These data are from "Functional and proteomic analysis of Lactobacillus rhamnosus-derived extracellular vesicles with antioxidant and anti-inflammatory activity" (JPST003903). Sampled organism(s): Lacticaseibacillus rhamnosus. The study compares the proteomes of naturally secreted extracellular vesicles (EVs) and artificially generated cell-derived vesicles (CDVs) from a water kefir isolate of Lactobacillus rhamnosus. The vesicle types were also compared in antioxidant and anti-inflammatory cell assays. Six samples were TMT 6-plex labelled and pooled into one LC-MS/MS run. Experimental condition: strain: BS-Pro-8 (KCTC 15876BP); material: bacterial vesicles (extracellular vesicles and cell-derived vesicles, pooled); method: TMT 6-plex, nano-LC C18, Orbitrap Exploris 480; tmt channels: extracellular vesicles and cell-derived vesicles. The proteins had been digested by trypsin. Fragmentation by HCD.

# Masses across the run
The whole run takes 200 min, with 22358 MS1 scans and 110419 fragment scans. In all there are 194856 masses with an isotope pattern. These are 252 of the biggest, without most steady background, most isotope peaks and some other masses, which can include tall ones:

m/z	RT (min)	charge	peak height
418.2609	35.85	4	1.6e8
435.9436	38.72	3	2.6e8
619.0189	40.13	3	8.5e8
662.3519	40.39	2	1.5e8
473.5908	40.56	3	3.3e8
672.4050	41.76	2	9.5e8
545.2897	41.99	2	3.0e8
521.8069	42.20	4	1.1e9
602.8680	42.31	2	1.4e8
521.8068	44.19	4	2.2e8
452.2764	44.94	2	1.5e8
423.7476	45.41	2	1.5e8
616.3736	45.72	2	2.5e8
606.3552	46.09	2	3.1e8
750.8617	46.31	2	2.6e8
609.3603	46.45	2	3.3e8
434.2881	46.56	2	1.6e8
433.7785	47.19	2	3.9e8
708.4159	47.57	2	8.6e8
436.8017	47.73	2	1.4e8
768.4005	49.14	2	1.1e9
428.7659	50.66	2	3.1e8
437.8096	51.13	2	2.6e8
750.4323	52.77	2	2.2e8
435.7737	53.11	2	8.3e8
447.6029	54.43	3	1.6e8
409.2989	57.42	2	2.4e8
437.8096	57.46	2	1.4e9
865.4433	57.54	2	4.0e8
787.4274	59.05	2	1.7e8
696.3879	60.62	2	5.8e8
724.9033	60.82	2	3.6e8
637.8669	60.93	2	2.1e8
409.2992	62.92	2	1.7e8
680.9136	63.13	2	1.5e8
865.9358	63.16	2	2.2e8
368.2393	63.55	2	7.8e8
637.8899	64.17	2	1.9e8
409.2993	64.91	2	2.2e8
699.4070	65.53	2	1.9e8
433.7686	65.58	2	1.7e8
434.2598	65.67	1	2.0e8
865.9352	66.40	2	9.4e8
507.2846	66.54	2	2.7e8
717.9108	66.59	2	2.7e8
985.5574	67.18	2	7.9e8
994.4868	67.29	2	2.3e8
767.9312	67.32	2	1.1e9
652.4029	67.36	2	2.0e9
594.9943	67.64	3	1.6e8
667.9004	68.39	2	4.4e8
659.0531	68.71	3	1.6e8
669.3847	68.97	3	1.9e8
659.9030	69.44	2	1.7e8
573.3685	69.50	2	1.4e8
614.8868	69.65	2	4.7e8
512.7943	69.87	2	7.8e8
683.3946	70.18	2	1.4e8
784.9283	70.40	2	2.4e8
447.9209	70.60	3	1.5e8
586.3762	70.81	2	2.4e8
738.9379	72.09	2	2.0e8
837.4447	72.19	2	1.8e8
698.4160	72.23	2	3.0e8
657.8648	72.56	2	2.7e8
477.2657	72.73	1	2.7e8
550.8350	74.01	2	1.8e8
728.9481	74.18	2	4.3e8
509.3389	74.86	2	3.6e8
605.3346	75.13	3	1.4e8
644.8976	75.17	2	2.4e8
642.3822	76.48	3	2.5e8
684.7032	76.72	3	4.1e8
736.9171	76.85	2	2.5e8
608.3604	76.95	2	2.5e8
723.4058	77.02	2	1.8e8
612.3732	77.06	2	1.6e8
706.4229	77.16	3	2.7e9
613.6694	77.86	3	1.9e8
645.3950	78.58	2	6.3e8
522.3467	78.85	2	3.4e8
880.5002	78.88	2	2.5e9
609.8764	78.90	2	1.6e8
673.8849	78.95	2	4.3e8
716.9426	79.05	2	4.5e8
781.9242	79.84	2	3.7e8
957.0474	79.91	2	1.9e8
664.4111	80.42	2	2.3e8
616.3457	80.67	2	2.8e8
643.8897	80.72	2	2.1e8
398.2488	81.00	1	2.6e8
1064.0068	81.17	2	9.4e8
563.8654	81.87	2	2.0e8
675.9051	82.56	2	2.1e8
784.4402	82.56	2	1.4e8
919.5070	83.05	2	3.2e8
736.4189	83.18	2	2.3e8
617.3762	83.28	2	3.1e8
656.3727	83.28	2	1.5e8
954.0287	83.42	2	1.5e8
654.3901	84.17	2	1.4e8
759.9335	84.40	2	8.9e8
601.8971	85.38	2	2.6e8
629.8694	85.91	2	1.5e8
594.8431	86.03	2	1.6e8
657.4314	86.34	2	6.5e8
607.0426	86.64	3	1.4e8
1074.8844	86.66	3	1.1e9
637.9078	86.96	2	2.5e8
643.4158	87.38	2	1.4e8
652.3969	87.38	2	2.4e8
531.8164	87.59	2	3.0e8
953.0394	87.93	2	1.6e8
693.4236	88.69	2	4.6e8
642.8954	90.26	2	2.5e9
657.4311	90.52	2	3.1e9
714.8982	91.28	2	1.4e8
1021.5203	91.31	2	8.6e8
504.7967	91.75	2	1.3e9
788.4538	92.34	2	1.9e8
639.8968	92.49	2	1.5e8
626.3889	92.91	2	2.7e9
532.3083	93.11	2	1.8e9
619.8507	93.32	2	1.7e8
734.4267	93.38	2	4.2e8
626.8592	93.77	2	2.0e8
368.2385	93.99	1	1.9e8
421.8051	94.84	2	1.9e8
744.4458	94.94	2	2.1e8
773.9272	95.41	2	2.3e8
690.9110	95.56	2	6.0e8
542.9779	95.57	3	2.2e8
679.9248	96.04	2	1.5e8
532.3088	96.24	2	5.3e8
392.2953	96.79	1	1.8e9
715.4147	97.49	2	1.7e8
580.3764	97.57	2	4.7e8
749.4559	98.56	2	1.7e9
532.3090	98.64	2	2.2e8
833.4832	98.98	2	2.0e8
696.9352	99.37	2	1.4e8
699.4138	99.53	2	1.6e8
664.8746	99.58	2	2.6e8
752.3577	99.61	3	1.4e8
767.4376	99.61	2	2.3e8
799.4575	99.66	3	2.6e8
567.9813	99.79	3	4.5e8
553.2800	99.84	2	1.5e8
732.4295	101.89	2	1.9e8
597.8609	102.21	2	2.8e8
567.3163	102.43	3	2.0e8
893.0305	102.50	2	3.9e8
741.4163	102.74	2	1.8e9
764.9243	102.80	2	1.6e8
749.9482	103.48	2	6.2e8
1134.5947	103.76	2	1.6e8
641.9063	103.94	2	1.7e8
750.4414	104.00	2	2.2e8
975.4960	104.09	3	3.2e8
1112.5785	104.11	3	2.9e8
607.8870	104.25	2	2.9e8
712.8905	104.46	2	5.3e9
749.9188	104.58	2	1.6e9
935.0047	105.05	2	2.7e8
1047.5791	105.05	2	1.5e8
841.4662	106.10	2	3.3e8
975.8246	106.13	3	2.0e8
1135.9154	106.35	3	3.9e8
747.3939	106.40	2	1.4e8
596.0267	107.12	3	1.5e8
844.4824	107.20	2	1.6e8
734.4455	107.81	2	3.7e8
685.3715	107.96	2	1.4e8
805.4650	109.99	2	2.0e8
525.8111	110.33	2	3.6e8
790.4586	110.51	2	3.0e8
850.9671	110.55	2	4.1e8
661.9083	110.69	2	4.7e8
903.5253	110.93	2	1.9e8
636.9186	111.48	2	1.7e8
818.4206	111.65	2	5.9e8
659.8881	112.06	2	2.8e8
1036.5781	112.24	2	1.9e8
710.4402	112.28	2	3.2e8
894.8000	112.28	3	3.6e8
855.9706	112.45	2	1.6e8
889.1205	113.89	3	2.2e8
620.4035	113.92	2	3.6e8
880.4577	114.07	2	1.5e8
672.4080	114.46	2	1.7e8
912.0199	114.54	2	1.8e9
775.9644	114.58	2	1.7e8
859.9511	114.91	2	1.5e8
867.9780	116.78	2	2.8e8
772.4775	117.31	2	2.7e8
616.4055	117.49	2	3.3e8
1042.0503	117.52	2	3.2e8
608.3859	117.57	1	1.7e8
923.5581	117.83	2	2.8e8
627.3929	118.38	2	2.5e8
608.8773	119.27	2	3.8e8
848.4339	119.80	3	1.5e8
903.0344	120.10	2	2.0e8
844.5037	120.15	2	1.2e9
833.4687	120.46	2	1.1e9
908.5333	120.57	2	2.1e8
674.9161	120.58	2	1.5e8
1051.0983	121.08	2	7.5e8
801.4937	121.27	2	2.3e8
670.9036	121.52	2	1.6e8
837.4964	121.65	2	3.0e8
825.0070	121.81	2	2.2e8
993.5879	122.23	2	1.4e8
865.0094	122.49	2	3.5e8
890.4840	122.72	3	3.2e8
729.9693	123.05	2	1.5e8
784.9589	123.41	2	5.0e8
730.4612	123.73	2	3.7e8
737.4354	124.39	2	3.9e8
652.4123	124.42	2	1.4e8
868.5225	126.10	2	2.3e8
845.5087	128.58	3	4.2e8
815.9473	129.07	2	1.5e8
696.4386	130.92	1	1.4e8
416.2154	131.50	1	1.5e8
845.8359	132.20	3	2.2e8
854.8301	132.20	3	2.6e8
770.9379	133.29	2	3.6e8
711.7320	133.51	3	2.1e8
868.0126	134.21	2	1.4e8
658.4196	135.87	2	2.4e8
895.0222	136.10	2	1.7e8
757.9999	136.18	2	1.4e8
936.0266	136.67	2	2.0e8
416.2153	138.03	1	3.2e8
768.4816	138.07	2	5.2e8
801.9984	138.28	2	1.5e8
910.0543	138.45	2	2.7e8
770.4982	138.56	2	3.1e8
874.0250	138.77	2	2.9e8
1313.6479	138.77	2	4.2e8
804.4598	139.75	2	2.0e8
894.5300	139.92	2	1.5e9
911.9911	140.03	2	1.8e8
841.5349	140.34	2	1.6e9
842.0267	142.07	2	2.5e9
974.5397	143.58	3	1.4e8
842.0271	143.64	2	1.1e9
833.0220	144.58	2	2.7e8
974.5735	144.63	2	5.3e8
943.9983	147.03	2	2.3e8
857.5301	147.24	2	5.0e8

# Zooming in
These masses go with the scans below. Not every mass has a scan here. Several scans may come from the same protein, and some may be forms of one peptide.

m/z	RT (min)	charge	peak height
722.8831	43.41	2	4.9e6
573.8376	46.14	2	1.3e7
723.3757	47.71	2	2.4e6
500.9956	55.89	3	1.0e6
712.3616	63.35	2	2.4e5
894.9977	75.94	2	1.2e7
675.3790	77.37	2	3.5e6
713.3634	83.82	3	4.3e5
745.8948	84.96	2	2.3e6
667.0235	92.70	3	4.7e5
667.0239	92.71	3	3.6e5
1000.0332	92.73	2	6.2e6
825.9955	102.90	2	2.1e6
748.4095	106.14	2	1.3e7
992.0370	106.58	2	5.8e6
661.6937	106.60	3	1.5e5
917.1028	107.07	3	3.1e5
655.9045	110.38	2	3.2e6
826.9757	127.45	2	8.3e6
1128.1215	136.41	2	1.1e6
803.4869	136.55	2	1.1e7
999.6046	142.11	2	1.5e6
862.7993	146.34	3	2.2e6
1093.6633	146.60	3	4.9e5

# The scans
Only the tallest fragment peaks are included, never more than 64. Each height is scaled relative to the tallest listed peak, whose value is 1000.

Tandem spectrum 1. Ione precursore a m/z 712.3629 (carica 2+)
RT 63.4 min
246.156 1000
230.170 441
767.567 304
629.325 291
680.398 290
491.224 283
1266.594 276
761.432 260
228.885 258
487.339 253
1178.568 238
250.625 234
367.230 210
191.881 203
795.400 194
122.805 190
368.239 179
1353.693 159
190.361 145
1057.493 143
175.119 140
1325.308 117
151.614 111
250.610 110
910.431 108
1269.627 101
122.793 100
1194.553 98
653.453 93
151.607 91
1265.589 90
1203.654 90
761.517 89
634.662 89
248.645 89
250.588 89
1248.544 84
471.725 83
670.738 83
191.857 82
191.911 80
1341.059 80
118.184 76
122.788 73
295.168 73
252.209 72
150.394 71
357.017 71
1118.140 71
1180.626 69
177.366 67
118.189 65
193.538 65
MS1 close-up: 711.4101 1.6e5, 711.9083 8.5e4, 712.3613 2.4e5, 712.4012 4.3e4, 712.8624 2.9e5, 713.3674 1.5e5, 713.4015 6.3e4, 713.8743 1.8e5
Top hit: [TMT6plex]-HFDYGTIDAR
Estimated confidence: very strong, 99%
Ion assignments: 175.119 = y1, 230.170 = whole tag, 246.156 = y2, 367.230 = b1, 629.325 = b3, 795.400 = y7, 910.431 = y8, 1057.493 = y9, 1178.568 = b8

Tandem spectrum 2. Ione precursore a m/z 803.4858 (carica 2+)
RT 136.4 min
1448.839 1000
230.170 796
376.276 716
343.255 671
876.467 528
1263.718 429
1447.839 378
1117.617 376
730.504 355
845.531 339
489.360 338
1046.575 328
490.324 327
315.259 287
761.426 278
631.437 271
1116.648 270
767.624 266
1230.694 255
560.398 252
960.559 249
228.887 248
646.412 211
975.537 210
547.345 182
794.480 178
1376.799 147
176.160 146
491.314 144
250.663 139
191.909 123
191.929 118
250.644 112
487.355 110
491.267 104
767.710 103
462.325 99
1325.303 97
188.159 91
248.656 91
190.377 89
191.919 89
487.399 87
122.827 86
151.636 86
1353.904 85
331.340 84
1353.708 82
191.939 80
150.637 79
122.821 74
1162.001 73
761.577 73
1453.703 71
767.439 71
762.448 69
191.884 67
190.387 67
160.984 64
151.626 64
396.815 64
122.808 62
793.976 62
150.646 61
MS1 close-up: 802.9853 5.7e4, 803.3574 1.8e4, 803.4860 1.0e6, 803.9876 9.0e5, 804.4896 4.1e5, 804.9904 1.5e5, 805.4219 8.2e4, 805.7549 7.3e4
Top hit: [TMT6plex]-LFGVDDVAAIK[TMT6plex]
Estimated confidence: very strong, 99%
Ion assignments: 230.170 = whole tag, 315.259 = a1, 343.255 = b1, 376.276 = y1, 462.325 = a2, 489.360 = y2, 490.324 = b2, 547.345 = b3, 560.398 = y3, 631.437 = y4, 646.412 = b4, 730.504 = y5, 794.480 = parent-H2O²⁺, 845.531 = y6, 876.467 = b6, 960.559 = y7, 975.537 = b7, 1046.575 = b8, 1116.648 = y9, 1117.617 = b9, 1230.694 = b10, 1263.718 = y10

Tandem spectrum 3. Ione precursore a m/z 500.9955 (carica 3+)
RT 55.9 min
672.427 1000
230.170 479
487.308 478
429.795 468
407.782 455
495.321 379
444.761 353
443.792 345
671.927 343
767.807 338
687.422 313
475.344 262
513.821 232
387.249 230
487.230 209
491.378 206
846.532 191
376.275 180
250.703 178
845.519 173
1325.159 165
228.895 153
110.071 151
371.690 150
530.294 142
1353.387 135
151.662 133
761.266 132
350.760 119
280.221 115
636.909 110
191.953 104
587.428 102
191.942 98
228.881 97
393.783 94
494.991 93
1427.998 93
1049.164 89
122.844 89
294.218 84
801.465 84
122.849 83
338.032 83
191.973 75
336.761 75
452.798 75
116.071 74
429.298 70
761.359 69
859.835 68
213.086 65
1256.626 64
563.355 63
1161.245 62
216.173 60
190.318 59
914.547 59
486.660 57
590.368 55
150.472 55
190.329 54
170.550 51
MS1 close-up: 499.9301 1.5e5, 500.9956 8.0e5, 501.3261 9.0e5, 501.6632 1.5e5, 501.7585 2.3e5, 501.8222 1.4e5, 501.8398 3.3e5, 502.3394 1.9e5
Top hit: [TMT6plex]-K[TMT6plex]INPDVK[TMT6plex]
Estimated confidence: very strong, 99%
Ion assignments: 230.170 = whole tag, 294.218 = b1²⁺, 350.760 = b2²⁺, 376.275 = y1, 407.782 = b3²⁺, 475.344 = y2, 494.991 = parent-H2O³⁺, 495.321 = parent-NH3³⁺, 513.821 = b5²⁺, 563.355 = b6²⁺, 587.428 = b1, 590.368 = y3, 687.422 = y4, 801.465 = y5, 914.547 = y6

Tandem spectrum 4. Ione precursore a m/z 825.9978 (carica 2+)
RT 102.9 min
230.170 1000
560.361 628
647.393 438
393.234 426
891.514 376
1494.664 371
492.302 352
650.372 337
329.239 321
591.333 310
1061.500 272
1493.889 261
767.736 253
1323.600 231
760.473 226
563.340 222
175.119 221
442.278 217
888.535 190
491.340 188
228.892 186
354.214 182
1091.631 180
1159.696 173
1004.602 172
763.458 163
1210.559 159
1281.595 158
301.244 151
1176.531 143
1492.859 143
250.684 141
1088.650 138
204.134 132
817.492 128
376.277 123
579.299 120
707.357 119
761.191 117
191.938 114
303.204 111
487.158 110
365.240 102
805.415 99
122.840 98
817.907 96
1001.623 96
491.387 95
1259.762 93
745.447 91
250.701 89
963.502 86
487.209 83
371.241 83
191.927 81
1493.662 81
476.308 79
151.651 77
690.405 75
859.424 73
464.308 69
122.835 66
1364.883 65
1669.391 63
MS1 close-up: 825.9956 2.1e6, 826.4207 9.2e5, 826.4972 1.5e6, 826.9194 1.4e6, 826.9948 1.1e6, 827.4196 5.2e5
Top hit: [TMT6plex]-YVASLQISPSK[TMT6plex]
Estimated confidence: very strong, 99%
Ion assignments: 230.170 = whole tag, 365.240 = a1, 376.277 = y1, 393.234 = b1, 464.308 = a2, 492.302 = b2, 560.361 = y3, 563.340 = b3, 647.393 = y4, 650.372 = b4, 745.447 = b5-H2O, 760.473 = y5, 763.458 = b5, 888.535 = y6, 891.514 = b6, 1001.623 = y7, 1004.602 = b7, 1088.650 = y8, 1091.631 = b8, 1159.696 = y9

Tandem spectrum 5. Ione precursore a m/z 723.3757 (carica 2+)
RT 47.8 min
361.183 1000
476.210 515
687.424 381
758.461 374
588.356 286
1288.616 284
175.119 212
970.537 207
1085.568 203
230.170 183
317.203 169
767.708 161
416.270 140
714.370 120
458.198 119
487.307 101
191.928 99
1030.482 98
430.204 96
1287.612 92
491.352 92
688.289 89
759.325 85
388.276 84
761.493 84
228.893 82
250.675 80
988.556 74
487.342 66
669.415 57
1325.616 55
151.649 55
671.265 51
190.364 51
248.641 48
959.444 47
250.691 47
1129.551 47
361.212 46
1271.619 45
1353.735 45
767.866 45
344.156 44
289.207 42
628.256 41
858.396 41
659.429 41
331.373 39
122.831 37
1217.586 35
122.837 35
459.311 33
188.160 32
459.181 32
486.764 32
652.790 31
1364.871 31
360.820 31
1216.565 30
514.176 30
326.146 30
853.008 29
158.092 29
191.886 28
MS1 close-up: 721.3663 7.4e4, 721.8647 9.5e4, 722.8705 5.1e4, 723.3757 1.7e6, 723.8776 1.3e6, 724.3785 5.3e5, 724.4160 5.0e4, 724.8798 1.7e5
Top hit: [TMT6plex]-SVATVAPDN[Deamidated]GER
Estimated confidence: very strong, 99%
Ion assignments: 158.092 = y1-NH3, 175.119 = y1, 230.170 = whole tag, 289.207 = a1, 317.203 = b1, 344.156 = y3-NH3, 361.183 = y3, 388.276 = a2, 416.270 = b2, 458.198 = y4-H2O, 459.181 = y4-NH3, 459.311 = a3, 476.210 = y4, 487.307 = b3, 514.176 = int(PDN[Deamidated]GE), 588.356 = b4, 659.429 = a5, 669.415 = b5-H2O, 671.265 = y6-NH3, 687.424 = b5, 688.289 = y6, 714.370 = parent-H2O²⁺, 758.461 = b6, 759.325 = y7, 858.396 = y8, 959.444 = y9, 970.537 = b8, 1030.482 = y10, 1085.568 = b9, 1129.551 = y11

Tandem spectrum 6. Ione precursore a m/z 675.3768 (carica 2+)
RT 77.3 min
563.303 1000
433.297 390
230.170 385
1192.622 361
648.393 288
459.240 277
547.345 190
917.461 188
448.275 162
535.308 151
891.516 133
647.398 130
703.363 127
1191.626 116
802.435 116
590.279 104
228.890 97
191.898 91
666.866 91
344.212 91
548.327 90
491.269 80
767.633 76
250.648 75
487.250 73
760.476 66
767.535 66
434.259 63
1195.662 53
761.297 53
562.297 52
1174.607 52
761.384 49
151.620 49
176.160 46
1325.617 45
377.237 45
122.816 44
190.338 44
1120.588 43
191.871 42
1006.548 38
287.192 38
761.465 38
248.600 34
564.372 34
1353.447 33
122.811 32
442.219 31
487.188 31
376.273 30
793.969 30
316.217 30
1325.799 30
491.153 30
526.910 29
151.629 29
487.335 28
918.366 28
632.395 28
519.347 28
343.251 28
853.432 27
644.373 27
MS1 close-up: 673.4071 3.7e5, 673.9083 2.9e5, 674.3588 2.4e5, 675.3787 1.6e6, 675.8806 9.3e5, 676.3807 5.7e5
Top hit: [TMT6plex]-NDMLVDGK[TMT6plex]
Estimated confidence: very strong, 99%
Ion assignments: 230.170 = whole tag, 316.217 = a1, 344.212 = b1, 376.273 = y1, 433.297 = y2, 442.219 = b2-NH3, 459.240 = b2, 548.327 = y3, 590.279 = b3, 647.398 = y4, 666.866 = parent-NH3²⁺, 703.363 = b4, 760.476 = y5, 802.435 = b5, 891.516 = y6, 917.461 = b6, 1006.548 = y7

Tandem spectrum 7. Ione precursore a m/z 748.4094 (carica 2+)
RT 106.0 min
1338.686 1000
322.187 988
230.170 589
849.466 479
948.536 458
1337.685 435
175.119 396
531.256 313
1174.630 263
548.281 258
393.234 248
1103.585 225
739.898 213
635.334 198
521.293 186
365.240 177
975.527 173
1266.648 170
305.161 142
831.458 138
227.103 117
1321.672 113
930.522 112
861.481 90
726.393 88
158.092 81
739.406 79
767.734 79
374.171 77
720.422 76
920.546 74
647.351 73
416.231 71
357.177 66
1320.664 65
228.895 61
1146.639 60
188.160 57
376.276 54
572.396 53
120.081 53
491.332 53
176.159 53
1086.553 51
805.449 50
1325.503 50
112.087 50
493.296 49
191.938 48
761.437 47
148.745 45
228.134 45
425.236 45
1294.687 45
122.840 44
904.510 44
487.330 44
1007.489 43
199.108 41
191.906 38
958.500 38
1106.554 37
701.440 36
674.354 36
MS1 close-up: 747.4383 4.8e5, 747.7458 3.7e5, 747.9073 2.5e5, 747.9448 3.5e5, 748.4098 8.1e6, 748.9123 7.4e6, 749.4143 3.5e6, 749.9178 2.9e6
Top hit: [TMT6plex]-YQNLTVPEFR
Estimated confidence: very strong, 99%
Ion assignments: 112.087 = Imm-R-NH3, 120.081 = Imm-F, 158.092 = y1-NH3, 175.119 = y1, 199.108 = int(PE-CO), 227.103 = int(PE), 228.134 = int(NL), 230.170 = whole tag, 305.161 = y2-NH3, 322.187 = y2, 365.240 = a1, 374.171 = int(PEF), 393.234 = b1, 493.296 = a2, 521.293 = b2, 531.256 = y4-NH3, 548.281 = y4, 635.334 = b3, 647.351 = y5, 739.406 = parent-H2O²⁺, 739.898 = parent-NH3²⁺, 831.458 = b5-H2O, 849.466 = b5, 861.481 = y7, 920.546 = a6, 930.522 = b6-H2O, 948.536 = b6, 958.500 = y8-NH3, 975.527 = y8, 1086.553 = y9-NH3, 1103.585 = y9, 1146.639 = a8, 1174.630 = b8

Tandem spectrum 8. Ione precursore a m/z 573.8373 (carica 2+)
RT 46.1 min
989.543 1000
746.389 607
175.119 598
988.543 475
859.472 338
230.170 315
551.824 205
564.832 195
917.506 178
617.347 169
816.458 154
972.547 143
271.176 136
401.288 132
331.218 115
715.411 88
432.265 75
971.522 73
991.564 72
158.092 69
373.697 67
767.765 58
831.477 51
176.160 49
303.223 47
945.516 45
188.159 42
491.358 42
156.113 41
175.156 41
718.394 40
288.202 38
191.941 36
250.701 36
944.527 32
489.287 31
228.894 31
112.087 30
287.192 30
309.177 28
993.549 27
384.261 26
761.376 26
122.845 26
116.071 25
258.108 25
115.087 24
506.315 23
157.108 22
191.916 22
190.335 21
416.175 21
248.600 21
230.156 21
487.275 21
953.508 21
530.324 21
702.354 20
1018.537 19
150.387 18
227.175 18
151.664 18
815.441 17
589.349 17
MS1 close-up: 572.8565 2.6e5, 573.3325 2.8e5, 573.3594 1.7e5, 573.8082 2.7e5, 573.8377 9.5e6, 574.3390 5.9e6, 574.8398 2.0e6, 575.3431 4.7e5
Top hit: [TMT6plex]-TTGQEIIR
Estimated confidence: very strong, 99%
Ion assignments: 112.087 = Imm-R-NH3, 157.108 = y1-H2O, 158.092 = y1-NH3, 175.119 = y1, 227.175 = int(II), 230.170 = whole tag, 258.108 = int(QE), 271.176 = y2-NH3, 288.202 = y2, 303.223 = a1, 331.218 = b1, 384.261 = y3-NH3, 401.288 = y3, 416.175 = int(TGQE), 432.265 = b2, 489.287 = b3, 564.832 = parent-H2O²⁺, 589.349 = a4, 617.347 = b4, 715.411 = y6, 718.394 = a5, 746.389 = b5, 816.458 = y7, 831.477 = a6, 859.472 = b6

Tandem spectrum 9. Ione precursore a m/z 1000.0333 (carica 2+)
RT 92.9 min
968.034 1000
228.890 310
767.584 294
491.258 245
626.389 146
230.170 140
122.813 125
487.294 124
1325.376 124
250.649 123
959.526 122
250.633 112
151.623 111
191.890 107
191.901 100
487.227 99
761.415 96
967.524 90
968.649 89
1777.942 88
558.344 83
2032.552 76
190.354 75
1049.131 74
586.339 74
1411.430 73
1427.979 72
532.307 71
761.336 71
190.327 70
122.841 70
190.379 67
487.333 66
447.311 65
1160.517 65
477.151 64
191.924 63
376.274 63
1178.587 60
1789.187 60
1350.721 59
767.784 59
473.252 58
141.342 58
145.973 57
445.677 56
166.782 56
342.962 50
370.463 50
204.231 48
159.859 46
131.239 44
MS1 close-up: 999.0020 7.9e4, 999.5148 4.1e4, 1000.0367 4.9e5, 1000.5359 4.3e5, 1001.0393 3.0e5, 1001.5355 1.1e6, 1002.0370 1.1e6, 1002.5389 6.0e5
Top hit: [TMT6plex]-ENLATEQYLM[Oxidation]NAK[TMT6plex]
Estimated confidence: strong, 90%
Ion assignments: 230.170 = whole tag, 376.274 = y1, 447.311 = y2, 473.252 = b2, 558.344 = a3, 586.339 = b3, 968.034 = parent-CH4SO²⁺, 1178.587 = b8

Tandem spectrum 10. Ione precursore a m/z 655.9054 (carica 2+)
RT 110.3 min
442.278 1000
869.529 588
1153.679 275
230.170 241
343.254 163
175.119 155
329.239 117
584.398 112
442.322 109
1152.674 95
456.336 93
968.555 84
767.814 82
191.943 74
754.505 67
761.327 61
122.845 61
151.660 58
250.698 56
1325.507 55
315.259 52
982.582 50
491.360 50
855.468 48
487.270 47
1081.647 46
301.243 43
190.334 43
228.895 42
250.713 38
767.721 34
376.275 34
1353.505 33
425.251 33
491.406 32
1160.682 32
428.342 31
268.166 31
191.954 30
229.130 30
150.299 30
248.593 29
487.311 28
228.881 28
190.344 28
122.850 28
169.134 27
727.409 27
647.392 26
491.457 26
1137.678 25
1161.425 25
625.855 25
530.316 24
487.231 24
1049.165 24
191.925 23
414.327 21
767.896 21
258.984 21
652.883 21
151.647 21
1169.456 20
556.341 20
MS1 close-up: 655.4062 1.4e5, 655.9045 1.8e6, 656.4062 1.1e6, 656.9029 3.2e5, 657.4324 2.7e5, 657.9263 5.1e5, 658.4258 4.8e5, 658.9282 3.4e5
Top hit: [TMT6plex]-LLQAVDPVAR
Estimated confidence: strong, 90%
Ion assignments: 175.119 = y1, 229.130 = y2-NH3, 230.170 = whole tag, 268.166 = int(PVA), 315.259 = a1, 343.254 = b1, 425.251 = y4-NH3, 428.342 = a2, 442.278 = y4, 456.336 = b2, 584.398 = b3, 647.392 = parent-NH3²⁺, 727.409 = y7, 754.505 = b5, 855.468 = y8, 869.529 = b6, 968.555 = y9

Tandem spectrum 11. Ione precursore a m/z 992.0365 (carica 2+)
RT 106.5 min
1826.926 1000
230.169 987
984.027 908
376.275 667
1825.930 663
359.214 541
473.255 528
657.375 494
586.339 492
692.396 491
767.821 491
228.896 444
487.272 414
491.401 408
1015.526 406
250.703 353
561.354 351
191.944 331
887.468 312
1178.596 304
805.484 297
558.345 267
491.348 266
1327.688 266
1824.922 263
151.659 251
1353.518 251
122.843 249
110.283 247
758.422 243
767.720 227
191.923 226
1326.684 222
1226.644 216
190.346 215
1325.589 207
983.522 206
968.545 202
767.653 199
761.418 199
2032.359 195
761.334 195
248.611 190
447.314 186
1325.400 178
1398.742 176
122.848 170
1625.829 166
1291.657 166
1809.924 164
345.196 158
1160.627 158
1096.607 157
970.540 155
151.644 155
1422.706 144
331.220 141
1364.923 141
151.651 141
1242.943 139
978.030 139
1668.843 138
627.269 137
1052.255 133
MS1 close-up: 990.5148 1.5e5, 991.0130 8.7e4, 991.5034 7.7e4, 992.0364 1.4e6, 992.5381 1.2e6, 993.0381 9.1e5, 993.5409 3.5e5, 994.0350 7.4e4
Relative to scan 9, the neutral mass is about 15.99 Da lighter. Shared peaks include that scan's b2, b3, b8, y1 and y2.
Top hit: [TMT6plex]-ENLATEQYLMNAK[TMT6plex]
Estimated confidence: very strong, 99%
Ion assignments: 230.169 = whole tag, 331.220 = a1, 359.214 = b1, 376.275 = y1, 447.314 = y2, 473.255 = b2, 558.345 = a3, 561.354 = y3, 586.339 = b3, 657.375 = b4, 692.396 = y4, 758.422 = b5, 805.484 = y5, 887.468 = b6, 968.545 = y6, 983.522 = parent-NH3²⁺, 1015.526 = b7, 1096.607 = y7, 1178.596 = b8, 1291.657 = b9, 1326.684 = y9, 1327.688 = y9+i, 1422.706 = b10

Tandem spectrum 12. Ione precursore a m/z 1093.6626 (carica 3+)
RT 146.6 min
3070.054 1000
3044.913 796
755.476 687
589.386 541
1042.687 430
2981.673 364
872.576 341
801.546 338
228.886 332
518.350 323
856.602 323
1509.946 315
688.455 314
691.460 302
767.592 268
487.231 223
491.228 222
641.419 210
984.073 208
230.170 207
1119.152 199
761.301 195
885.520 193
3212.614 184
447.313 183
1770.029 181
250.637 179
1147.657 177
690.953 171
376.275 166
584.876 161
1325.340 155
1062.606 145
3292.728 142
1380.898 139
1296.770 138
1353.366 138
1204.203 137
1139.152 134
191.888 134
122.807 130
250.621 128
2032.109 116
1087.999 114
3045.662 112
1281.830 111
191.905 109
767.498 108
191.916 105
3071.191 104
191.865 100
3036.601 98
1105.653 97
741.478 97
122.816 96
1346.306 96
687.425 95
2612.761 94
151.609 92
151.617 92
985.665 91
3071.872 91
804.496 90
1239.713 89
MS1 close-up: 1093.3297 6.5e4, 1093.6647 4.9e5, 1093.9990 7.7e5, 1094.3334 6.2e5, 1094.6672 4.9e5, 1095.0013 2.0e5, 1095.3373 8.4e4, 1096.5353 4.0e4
Top hit: [TMT6plex]-GVLK[TMT6plex]PGGTIVEPTSGNTGIGLALVAAAK[TMT6plex]
Estimated confidence: very strong, 99%
Ion assignments: 230.170 = whole tag, 376.275 = y1, 447.313 = y2, 518.350 = y3, 584.876 = b8²⁺, 589.386 = y4, 641.419 = b9²⁺, 688.455 = y5, 690.953 = b10²⁺, 755.476 = b11²⁺, 801.546 = y6, 856.602 = b4, 872.576 = y7, 885.520 = y17²⁺, 985.665 = y8, 1042.687 = y9, 1062.606 = b18²⁺, 1119.152 = b19²⁺, 1139.152 = b20-NH3²⁺, 1147.657 = b20²⁺, 1204.203 = b21²⁺, 1239.713 = b22²⁺, 1281.830 = b9, 1380.898 = b10, 1509.946 = b11, 1770.029 = y17

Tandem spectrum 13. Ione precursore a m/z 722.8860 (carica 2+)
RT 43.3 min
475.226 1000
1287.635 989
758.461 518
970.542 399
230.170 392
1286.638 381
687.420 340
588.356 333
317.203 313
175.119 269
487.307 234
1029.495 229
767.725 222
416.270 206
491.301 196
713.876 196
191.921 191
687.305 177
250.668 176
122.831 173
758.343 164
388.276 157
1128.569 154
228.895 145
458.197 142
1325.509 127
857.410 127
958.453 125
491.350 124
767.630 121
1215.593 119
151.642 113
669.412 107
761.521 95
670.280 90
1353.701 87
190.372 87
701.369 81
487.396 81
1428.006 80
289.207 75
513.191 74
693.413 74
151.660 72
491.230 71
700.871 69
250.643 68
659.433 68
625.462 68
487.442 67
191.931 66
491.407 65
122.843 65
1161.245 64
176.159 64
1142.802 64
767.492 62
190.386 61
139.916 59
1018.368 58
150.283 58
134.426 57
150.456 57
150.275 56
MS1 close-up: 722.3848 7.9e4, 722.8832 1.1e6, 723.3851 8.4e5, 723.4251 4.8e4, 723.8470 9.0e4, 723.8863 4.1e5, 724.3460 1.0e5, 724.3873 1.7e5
Relative to scan 5, this peptide measures about 0.98 Da lighter. Recurring here: that scan's b1, b2, b3, b4, b5, b6, b8 and y1. Moved by the same mass: that scan's y4 to 475.226, y6 to 687.305, y7 to 758.343, y8 to 857.410, y9 to 958.453.
Top hit: [TMT6plex]-SVATVAPDNGER
Estimated confidence: very strong, 99%
Ion assignments: 175.119 = y1, 230.170 = whole tag, 289.207 = a1, 317.203 = b1, 388.276 = a2, 416.270 = b2, 458.197 = y4-NH3, 475.226 = y4, 487.307 = b3, 513.191 = int(PDNGE), 588.356 = b4, 659.433 = a5, 669.412 = b5-H2O, 670.280 = y6-NH3, 687.305 = y6, 687.420 = b5, 713.876 = parent-H2O²⁺, 758.343 = y7, 758.461 = b6, 857.410 = y8, 958.453 = y9, 970.542 = b8, 1029.495 = y10, 1128.569 = y11

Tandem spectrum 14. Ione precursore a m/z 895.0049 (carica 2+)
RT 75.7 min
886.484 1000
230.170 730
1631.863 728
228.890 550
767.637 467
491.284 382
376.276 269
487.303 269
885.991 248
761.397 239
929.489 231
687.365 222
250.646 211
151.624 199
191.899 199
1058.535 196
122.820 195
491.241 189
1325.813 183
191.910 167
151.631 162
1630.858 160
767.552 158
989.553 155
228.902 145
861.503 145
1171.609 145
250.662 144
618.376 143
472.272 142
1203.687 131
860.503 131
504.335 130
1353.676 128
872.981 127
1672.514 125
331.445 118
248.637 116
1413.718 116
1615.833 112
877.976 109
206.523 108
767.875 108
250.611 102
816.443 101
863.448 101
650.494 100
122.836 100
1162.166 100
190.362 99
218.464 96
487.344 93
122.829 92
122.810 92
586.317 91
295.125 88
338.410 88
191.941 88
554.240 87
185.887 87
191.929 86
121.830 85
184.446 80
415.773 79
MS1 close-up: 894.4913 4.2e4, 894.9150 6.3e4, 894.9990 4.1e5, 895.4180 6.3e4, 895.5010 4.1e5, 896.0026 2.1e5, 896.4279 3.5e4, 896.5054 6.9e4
Top hit: [TMT6plex]-NQNTLEELNQK[TMT6plex]
Estimated confidence: strong, 90%
Ion assignments: 230.170 = whole tag, 376.276 = y1, 472.272 = b2, 487.303 = y2-NH3, 504.335 = y2, 586.317 = b3, 618.376 = y3, 687.365 = b4, 860.503 = y5, 885.991 = parent-H2O²⁺, 886.484 = parent-NH3²⁺, 929.489 = b6, 989.553 = y6, 1058.535 = b7, 1171.609 = b8, 1203.687 = y8, 1413.718 = b10

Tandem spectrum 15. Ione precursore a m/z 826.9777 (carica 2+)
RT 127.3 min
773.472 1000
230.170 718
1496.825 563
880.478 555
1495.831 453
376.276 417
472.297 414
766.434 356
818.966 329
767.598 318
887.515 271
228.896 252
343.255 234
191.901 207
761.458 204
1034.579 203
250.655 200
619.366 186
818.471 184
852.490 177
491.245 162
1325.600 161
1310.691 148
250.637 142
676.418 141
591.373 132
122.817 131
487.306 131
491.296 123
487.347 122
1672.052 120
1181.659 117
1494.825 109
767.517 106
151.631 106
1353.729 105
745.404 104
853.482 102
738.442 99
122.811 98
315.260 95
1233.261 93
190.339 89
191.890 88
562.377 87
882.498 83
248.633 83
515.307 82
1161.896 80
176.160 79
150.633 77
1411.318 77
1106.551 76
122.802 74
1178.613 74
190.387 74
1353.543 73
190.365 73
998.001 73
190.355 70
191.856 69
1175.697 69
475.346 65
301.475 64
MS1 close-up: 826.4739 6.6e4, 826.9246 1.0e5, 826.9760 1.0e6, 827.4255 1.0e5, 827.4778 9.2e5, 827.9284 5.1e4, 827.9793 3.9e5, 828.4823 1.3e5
Top hit: [TMT6plex]-LEFFNPGGSVK[TMT6plex]
Estimated confidence: very strong, 99%
Ion assignments: 230.170 = whole tag, 315.260 = a1, 343.255 = b1, 376.276 = y1, 472.297 = b2, 475.346 = y2, 562.377 = y3, 591.373 = a3, 619.366 = b3, 676.418 = y5, 738.442 = a4, 766.434 = b4, 773.472 = y6, 880.478 = b5, 887.515 = y7, 1034.579 = y8, 1178.613 = b9, 1181.659 = y9, 1310.691 = y10

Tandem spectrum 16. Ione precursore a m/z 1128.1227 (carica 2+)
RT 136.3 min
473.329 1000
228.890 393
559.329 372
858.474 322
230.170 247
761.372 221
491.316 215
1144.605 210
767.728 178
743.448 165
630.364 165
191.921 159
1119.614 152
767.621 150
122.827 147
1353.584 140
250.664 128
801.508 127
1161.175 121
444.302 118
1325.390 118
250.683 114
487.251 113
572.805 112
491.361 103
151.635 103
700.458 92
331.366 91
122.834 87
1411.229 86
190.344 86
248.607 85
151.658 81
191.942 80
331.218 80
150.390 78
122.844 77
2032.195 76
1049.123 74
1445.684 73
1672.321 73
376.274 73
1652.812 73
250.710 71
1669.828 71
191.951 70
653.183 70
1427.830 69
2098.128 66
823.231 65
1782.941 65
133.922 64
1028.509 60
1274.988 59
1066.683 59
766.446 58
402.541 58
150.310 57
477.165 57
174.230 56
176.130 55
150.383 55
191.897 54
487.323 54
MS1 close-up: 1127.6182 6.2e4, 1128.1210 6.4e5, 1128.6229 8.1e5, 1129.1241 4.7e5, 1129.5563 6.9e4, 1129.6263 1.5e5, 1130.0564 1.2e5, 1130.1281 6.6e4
Top hit: [TMT6plex]-TLDAIDTNAYFTNIPK[TMT6plex]
Estimated confidence: very strong, 99%
Ion assignments: 230.170 = whole tag, 331.218 = b1, 376.274 = y1, 444.302 = b2, 473.329 = y2, 559.329 = b3, 630.364 = b4, 700.458 = y4, 743.448 = b5, 801.508 = y5, 858.474 = b6, 1119.614 = parent-NH3²⁺, 1144.605 = b9, 1652.812 = b13-NH3, 1669.828 = b13, 1782.941 = b14

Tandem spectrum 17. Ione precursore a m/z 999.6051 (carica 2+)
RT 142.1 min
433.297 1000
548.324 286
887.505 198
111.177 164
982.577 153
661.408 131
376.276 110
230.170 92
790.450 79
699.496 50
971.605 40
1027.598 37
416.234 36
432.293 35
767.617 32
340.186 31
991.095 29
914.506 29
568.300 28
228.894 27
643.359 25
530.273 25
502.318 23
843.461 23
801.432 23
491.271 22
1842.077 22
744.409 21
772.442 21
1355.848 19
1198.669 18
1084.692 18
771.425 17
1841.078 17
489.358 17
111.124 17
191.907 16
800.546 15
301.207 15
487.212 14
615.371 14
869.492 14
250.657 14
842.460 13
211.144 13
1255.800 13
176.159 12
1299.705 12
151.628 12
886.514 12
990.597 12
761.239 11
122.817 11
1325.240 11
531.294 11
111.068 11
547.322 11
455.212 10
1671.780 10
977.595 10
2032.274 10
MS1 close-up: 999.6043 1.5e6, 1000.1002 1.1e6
Top hit: [TMT6plex]-ADNITGLIGNTPLLK[TMT6plex]
Estimated confidence: very strong, 99%
Ion assignments: 230.170 = whole tag, 301.207 = b1, 376.276 = y1, 416.234 = b2, 489.358 = y2, 530.273 = b3, 615.371 = a4, 643.359 = b4, 699.496 = y4, 744.409 = b5, 800.546 = y5, 801.432 = b6, 886.514 = a7, 914.506 = b7, 971.605 = y7, 990.597 = parent-H2O²⁺, 991.095 = parent-NH3²⁺, 1027.598 = b8, 1084.692 = y8, 1198.669 = b10, 1299.705 = b11, 1355.848 = y11

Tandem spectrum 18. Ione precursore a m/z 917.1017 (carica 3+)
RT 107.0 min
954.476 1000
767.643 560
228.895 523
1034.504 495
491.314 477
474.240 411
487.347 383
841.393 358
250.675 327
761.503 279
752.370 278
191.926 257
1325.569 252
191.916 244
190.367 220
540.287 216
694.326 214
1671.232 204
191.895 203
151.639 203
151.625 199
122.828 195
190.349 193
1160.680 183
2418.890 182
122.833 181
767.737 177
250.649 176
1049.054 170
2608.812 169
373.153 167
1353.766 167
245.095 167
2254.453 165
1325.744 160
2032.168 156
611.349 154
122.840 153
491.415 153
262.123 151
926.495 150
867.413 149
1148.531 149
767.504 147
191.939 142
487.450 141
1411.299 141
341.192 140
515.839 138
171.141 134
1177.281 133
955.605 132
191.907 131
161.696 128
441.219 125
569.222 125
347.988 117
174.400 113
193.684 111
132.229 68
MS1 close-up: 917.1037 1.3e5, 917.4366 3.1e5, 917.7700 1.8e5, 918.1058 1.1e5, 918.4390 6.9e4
Top hit: [TMT6plex]-EN[Deamidated]GYFLPM[Oxidation]QFQNPANPDVHER
Estimated confidence: strong, 90%
Ion assignments: 373.153 = int(PM[Oxidation]Q), 441.219 = y3, 474.240 = b2, 540.287 = y4, 694.326 = b4, 752.370 = y6, 841.393 = b5, 954.476 = b6, 1034.504 = y9, 1148.531 = y10

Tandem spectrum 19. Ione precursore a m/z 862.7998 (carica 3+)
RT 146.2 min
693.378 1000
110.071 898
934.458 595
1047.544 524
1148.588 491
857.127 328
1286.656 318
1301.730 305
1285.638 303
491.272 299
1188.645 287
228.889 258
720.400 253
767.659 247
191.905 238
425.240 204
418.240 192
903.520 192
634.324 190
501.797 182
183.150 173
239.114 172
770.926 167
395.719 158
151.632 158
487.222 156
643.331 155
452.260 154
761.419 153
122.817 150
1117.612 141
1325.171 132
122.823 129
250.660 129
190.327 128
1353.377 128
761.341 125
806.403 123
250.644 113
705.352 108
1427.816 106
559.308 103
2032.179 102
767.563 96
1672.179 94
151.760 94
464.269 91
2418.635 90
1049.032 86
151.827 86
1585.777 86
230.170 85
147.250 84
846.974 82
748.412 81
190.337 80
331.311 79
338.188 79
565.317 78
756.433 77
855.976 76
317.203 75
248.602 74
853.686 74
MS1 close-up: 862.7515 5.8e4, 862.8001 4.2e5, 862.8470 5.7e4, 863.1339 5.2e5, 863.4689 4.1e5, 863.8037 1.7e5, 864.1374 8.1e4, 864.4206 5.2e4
Top hit: [TMT6plex]-SFTQPIVDAIHTLGATSAEVSGR
Estimated confidence: very strong, 99%
Ion assignments: 110.071 = Imm-H, 230.170 = whole tag, 239.114 = int(HT), 317.203 = b1, 418.240 = y4, 425.240 = int(PIVD), 464.269 = b2, 565.317 = b3, 634.324 = y13-H2O²⁺, 643.331 = y13²⁺, 693.378 = b4, 705.352 = y7, 761.419 = b12-H2O²⁺, 806.403 = y8, 846.974 = b14-NH3²⁺, 857.127 = parent-NH3³⁺, 903.520 = b6, 934.458 = y10, 1047.544 = y11, 1117.612 = b8, 1148.588 = y12, 1188.645 = b9, 1285.638 = y13, 1301.730 = b10

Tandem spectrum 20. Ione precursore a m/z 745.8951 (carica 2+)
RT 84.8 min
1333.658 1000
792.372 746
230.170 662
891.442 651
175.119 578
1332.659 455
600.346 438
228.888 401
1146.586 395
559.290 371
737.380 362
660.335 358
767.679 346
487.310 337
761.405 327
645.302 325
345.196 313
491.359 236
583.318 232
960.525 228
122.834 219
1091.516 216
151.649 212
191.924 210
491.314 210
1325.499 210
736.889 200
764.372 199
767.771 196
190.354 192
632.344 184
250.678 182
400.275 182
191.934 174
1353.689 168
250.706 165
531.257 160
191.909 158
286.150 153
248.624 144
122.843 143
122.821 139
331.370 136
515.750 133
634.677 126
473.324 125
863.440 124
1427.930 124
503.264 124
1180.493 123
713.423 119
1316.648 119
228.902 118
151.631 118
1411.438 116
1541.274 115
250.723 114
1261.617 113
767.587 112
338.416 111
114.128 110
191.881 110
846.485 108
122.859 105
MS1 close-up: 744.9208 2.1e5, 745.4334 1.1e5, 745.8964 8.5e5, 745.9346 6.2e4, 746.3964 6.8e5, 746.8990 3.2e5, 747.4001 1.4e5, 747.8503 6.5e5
Top hit: [TMT6plex]-DGENFVPSIQR
Estimated confidence: very strong, 99%
Ion assignments: 175.119 = y1, 230.170 = whole tag, 286.150 = y2-NH3, 345.196 = b1, 503.264 = a3, 531.257 = b3, 583.318 = y5-NH3, 600.346 = y5, 645.302 = b4, 736.889 = parent-H2O²⁺, 737.380 = parent-NH3²⁺, 764.372 = a5, 792.372 = b5, 846.485 = y7, 863.440 = a6, 891.442 = b6, 960.525 = y8, 1146.586 = y10, 1316.648 = b10

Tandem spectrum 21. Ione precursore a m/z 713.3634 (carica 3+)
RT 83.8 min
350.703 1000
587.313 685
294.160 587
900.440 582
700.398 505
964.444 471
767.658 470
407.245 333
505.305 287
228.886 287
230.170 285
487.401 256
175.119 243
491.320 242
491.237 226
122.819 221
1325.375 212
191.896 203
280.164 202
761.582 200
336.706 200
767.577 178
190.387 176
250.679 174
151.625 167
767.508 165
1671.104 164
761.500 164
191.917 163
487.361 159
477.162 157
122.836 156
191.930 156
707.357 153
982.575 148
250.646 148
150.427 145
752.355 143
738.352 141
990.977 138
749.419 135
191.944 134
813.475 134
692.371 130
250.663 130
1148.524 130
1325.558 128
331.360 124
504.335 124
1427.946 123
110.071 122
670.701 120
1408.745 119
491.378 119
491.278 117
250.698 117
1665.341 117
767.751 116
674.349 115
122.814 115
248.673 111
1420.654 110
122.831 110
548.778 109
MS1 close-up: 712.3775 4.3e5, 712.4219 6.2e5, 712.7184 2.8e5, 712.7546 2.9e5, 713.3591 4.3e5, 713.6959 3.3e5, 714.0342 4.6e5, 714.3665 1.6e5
Top hit: [TMT6plex]-GYHLIITM[Oxidation]PETM[Oxidation]SVER
Estimated confidence: strong, 90%
Ion assignments: 110.071 = Imm-H, 175.119 = y1, 230.170 = whole tag, 294.160 = b3²⁺, 350.703 = b4²⁺, 407.245 = b5²⁺, 505.305 = b7-H2O²⁺, 587.313 = b3, 674.349 = y6-CH4SO, 700.398 = b4, 707.357 = parent-H2O³⁺, 738.352 = y6, 813.475 = b5, 900.440 = y8-CH4SO, 964.444 = y8, 1148.524 = y10-CH4SO

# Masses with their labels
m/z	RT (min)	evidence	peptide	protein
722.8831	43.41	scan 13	[TMT6plex]-SVATVAPDNGER	a variant or close relative of Cysteine synthase (A0AAX0K3J8)
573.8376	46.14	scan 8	[TMT6plex]-TTGQEIIR	Cysteine synthase (A0AAX0K3J8)
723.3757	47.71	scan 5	[TMT6plex]-SVATVAPDN[Deamidated]GER	a variant or close relative of Cysteine synthase (A0AAX0K3J8)
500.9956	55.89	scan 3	[TMT6plex]-K[TMT6plex]INPDVK[TMT6plex]	Cysteine synthase (A0AAX0K3J8)
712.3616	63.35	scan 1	[TMT6plex]-HFDYGTIDAR	lipoate--protein ligase (A0A508Z372)
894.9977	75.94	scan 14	[TMT6plex]-NQNTLEELNQK[TMT6plex]	lipoate--protein ligase (A0A508Z372)
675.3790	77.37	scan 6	[TMT6plex]-NDMLVDGK[TMT6plex]	lipoate--protein ligase (A0A508Z372)
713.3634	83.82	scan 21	[TMT6plex]-GYHLIITM[Oxidation]PETM[Oxidation]SVER	Cysteine synthase (A0AAX0K3J8)
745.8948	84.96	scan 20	[TMT6plex]-DGENFVPSIQR	AI-2E family transporter (A0A2A5L631)
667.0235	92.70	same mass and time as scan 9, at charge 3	[TMT6plex]-ENLATEQYLM[Oxidation]NAK[TMT6plex]	lipoate--protein ligase (A0A508Z372)
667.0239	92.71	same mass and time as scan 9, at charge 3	[TMT6plex]-ENLATEQYLM[Oxidation]NAK[TMT6plex]	lipoate--protein ligase (A0A508Z372)
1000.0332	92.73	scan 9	[TMT6plex]-ENLATEQYLM[Oxidation]NAK[TMT6plex]	lipoate--protein ligase (A0A508Z372)
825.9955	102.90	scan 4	[TMT6plex]-YVASLQISPSK[TMT6plex]	AI-2E family transporter (A0A2A5L631)
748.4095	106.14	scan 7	[TMT6plex]-YQNLTVPEFR	lipoate--protein ligase (A0A508Z372)
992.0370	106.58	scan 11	[TMT6plex]-ENLATEQYLMNAK[TMT6plex]	lipoate--protein ligase (A0A508Z372)
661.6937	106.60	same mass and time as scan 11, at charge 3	[TMT6plex]-ENLATEQYLMNAK[TMT6plex]	lipoate--protein ligase (A0A508Z372)
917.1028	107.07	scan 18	[TMT6plex]-EN[Deamidated]GYFLPM[Oxidation]QFQNPANPDVHER	Cysteine synthase (A0AAX0K3J8)
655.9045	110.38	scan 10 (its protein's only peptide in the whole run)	[TMT6plex]-LLQAVDPVAR	N-acetyltransferase (A0A0E3D3Q0) (rests on one peptide)
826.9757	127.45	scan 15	[TMT6plex]-LEFFNPGGSVK[TMT6plex]	Cysteine synthase (A0AAX0K3J8)
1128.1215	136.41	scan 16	[TMT6plex]-TLDAIDTNAYFTNIPK[TMT6plex]	lipoate--protein ligase (A0A508Z372)
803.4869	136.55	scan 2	[TMT6plex]-LFGVDDVAAIK[TMT6plex]	lipoate--protein ligase (A0A508Z372)
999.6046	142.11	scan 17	[TMT6plex]-ADNITGLIGNTPLLK[TMT6plex]	Cysteine synthase (A0AAX0K3J8)
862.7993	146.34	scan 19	[TMT6plex]-SFTQPIVDAIHTLGATSAEVSGR	lipoate--protein ligase (A0A508Z372)
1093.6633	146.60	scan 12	[TMT6plex]-GVLK[TMT6plex]PGGTIVEPTSGNTGIGLALVAAAK[TMT6plex]	Cysteine synthase (A0AAX0K3J8)

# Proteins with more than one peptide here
- Scans 1, 2, 6, 7, 9, 11, 14, 16 and 19: 8 peptides of lipoate--protein ligase (E6L36_07315, A0A508Z372). These scans cover residues 13-25, 46-56, 100-130, 193-202, 209-219, 261-270 and 313-328 of its 337 residues.
- Scans 3, 5, 8, 12, 13, 15, 17, 18 and 21: 8 peptides of Cysteine synthase (BWR10_02545, A0AAX0K3J8) or of its close relatives.
- Scans 4 and 20: 2 peptides of AI-2E family transporter (BWR10_08660, A0A2A5L631). These scans cover residues 137-147 and 187-197 of its 392 residues.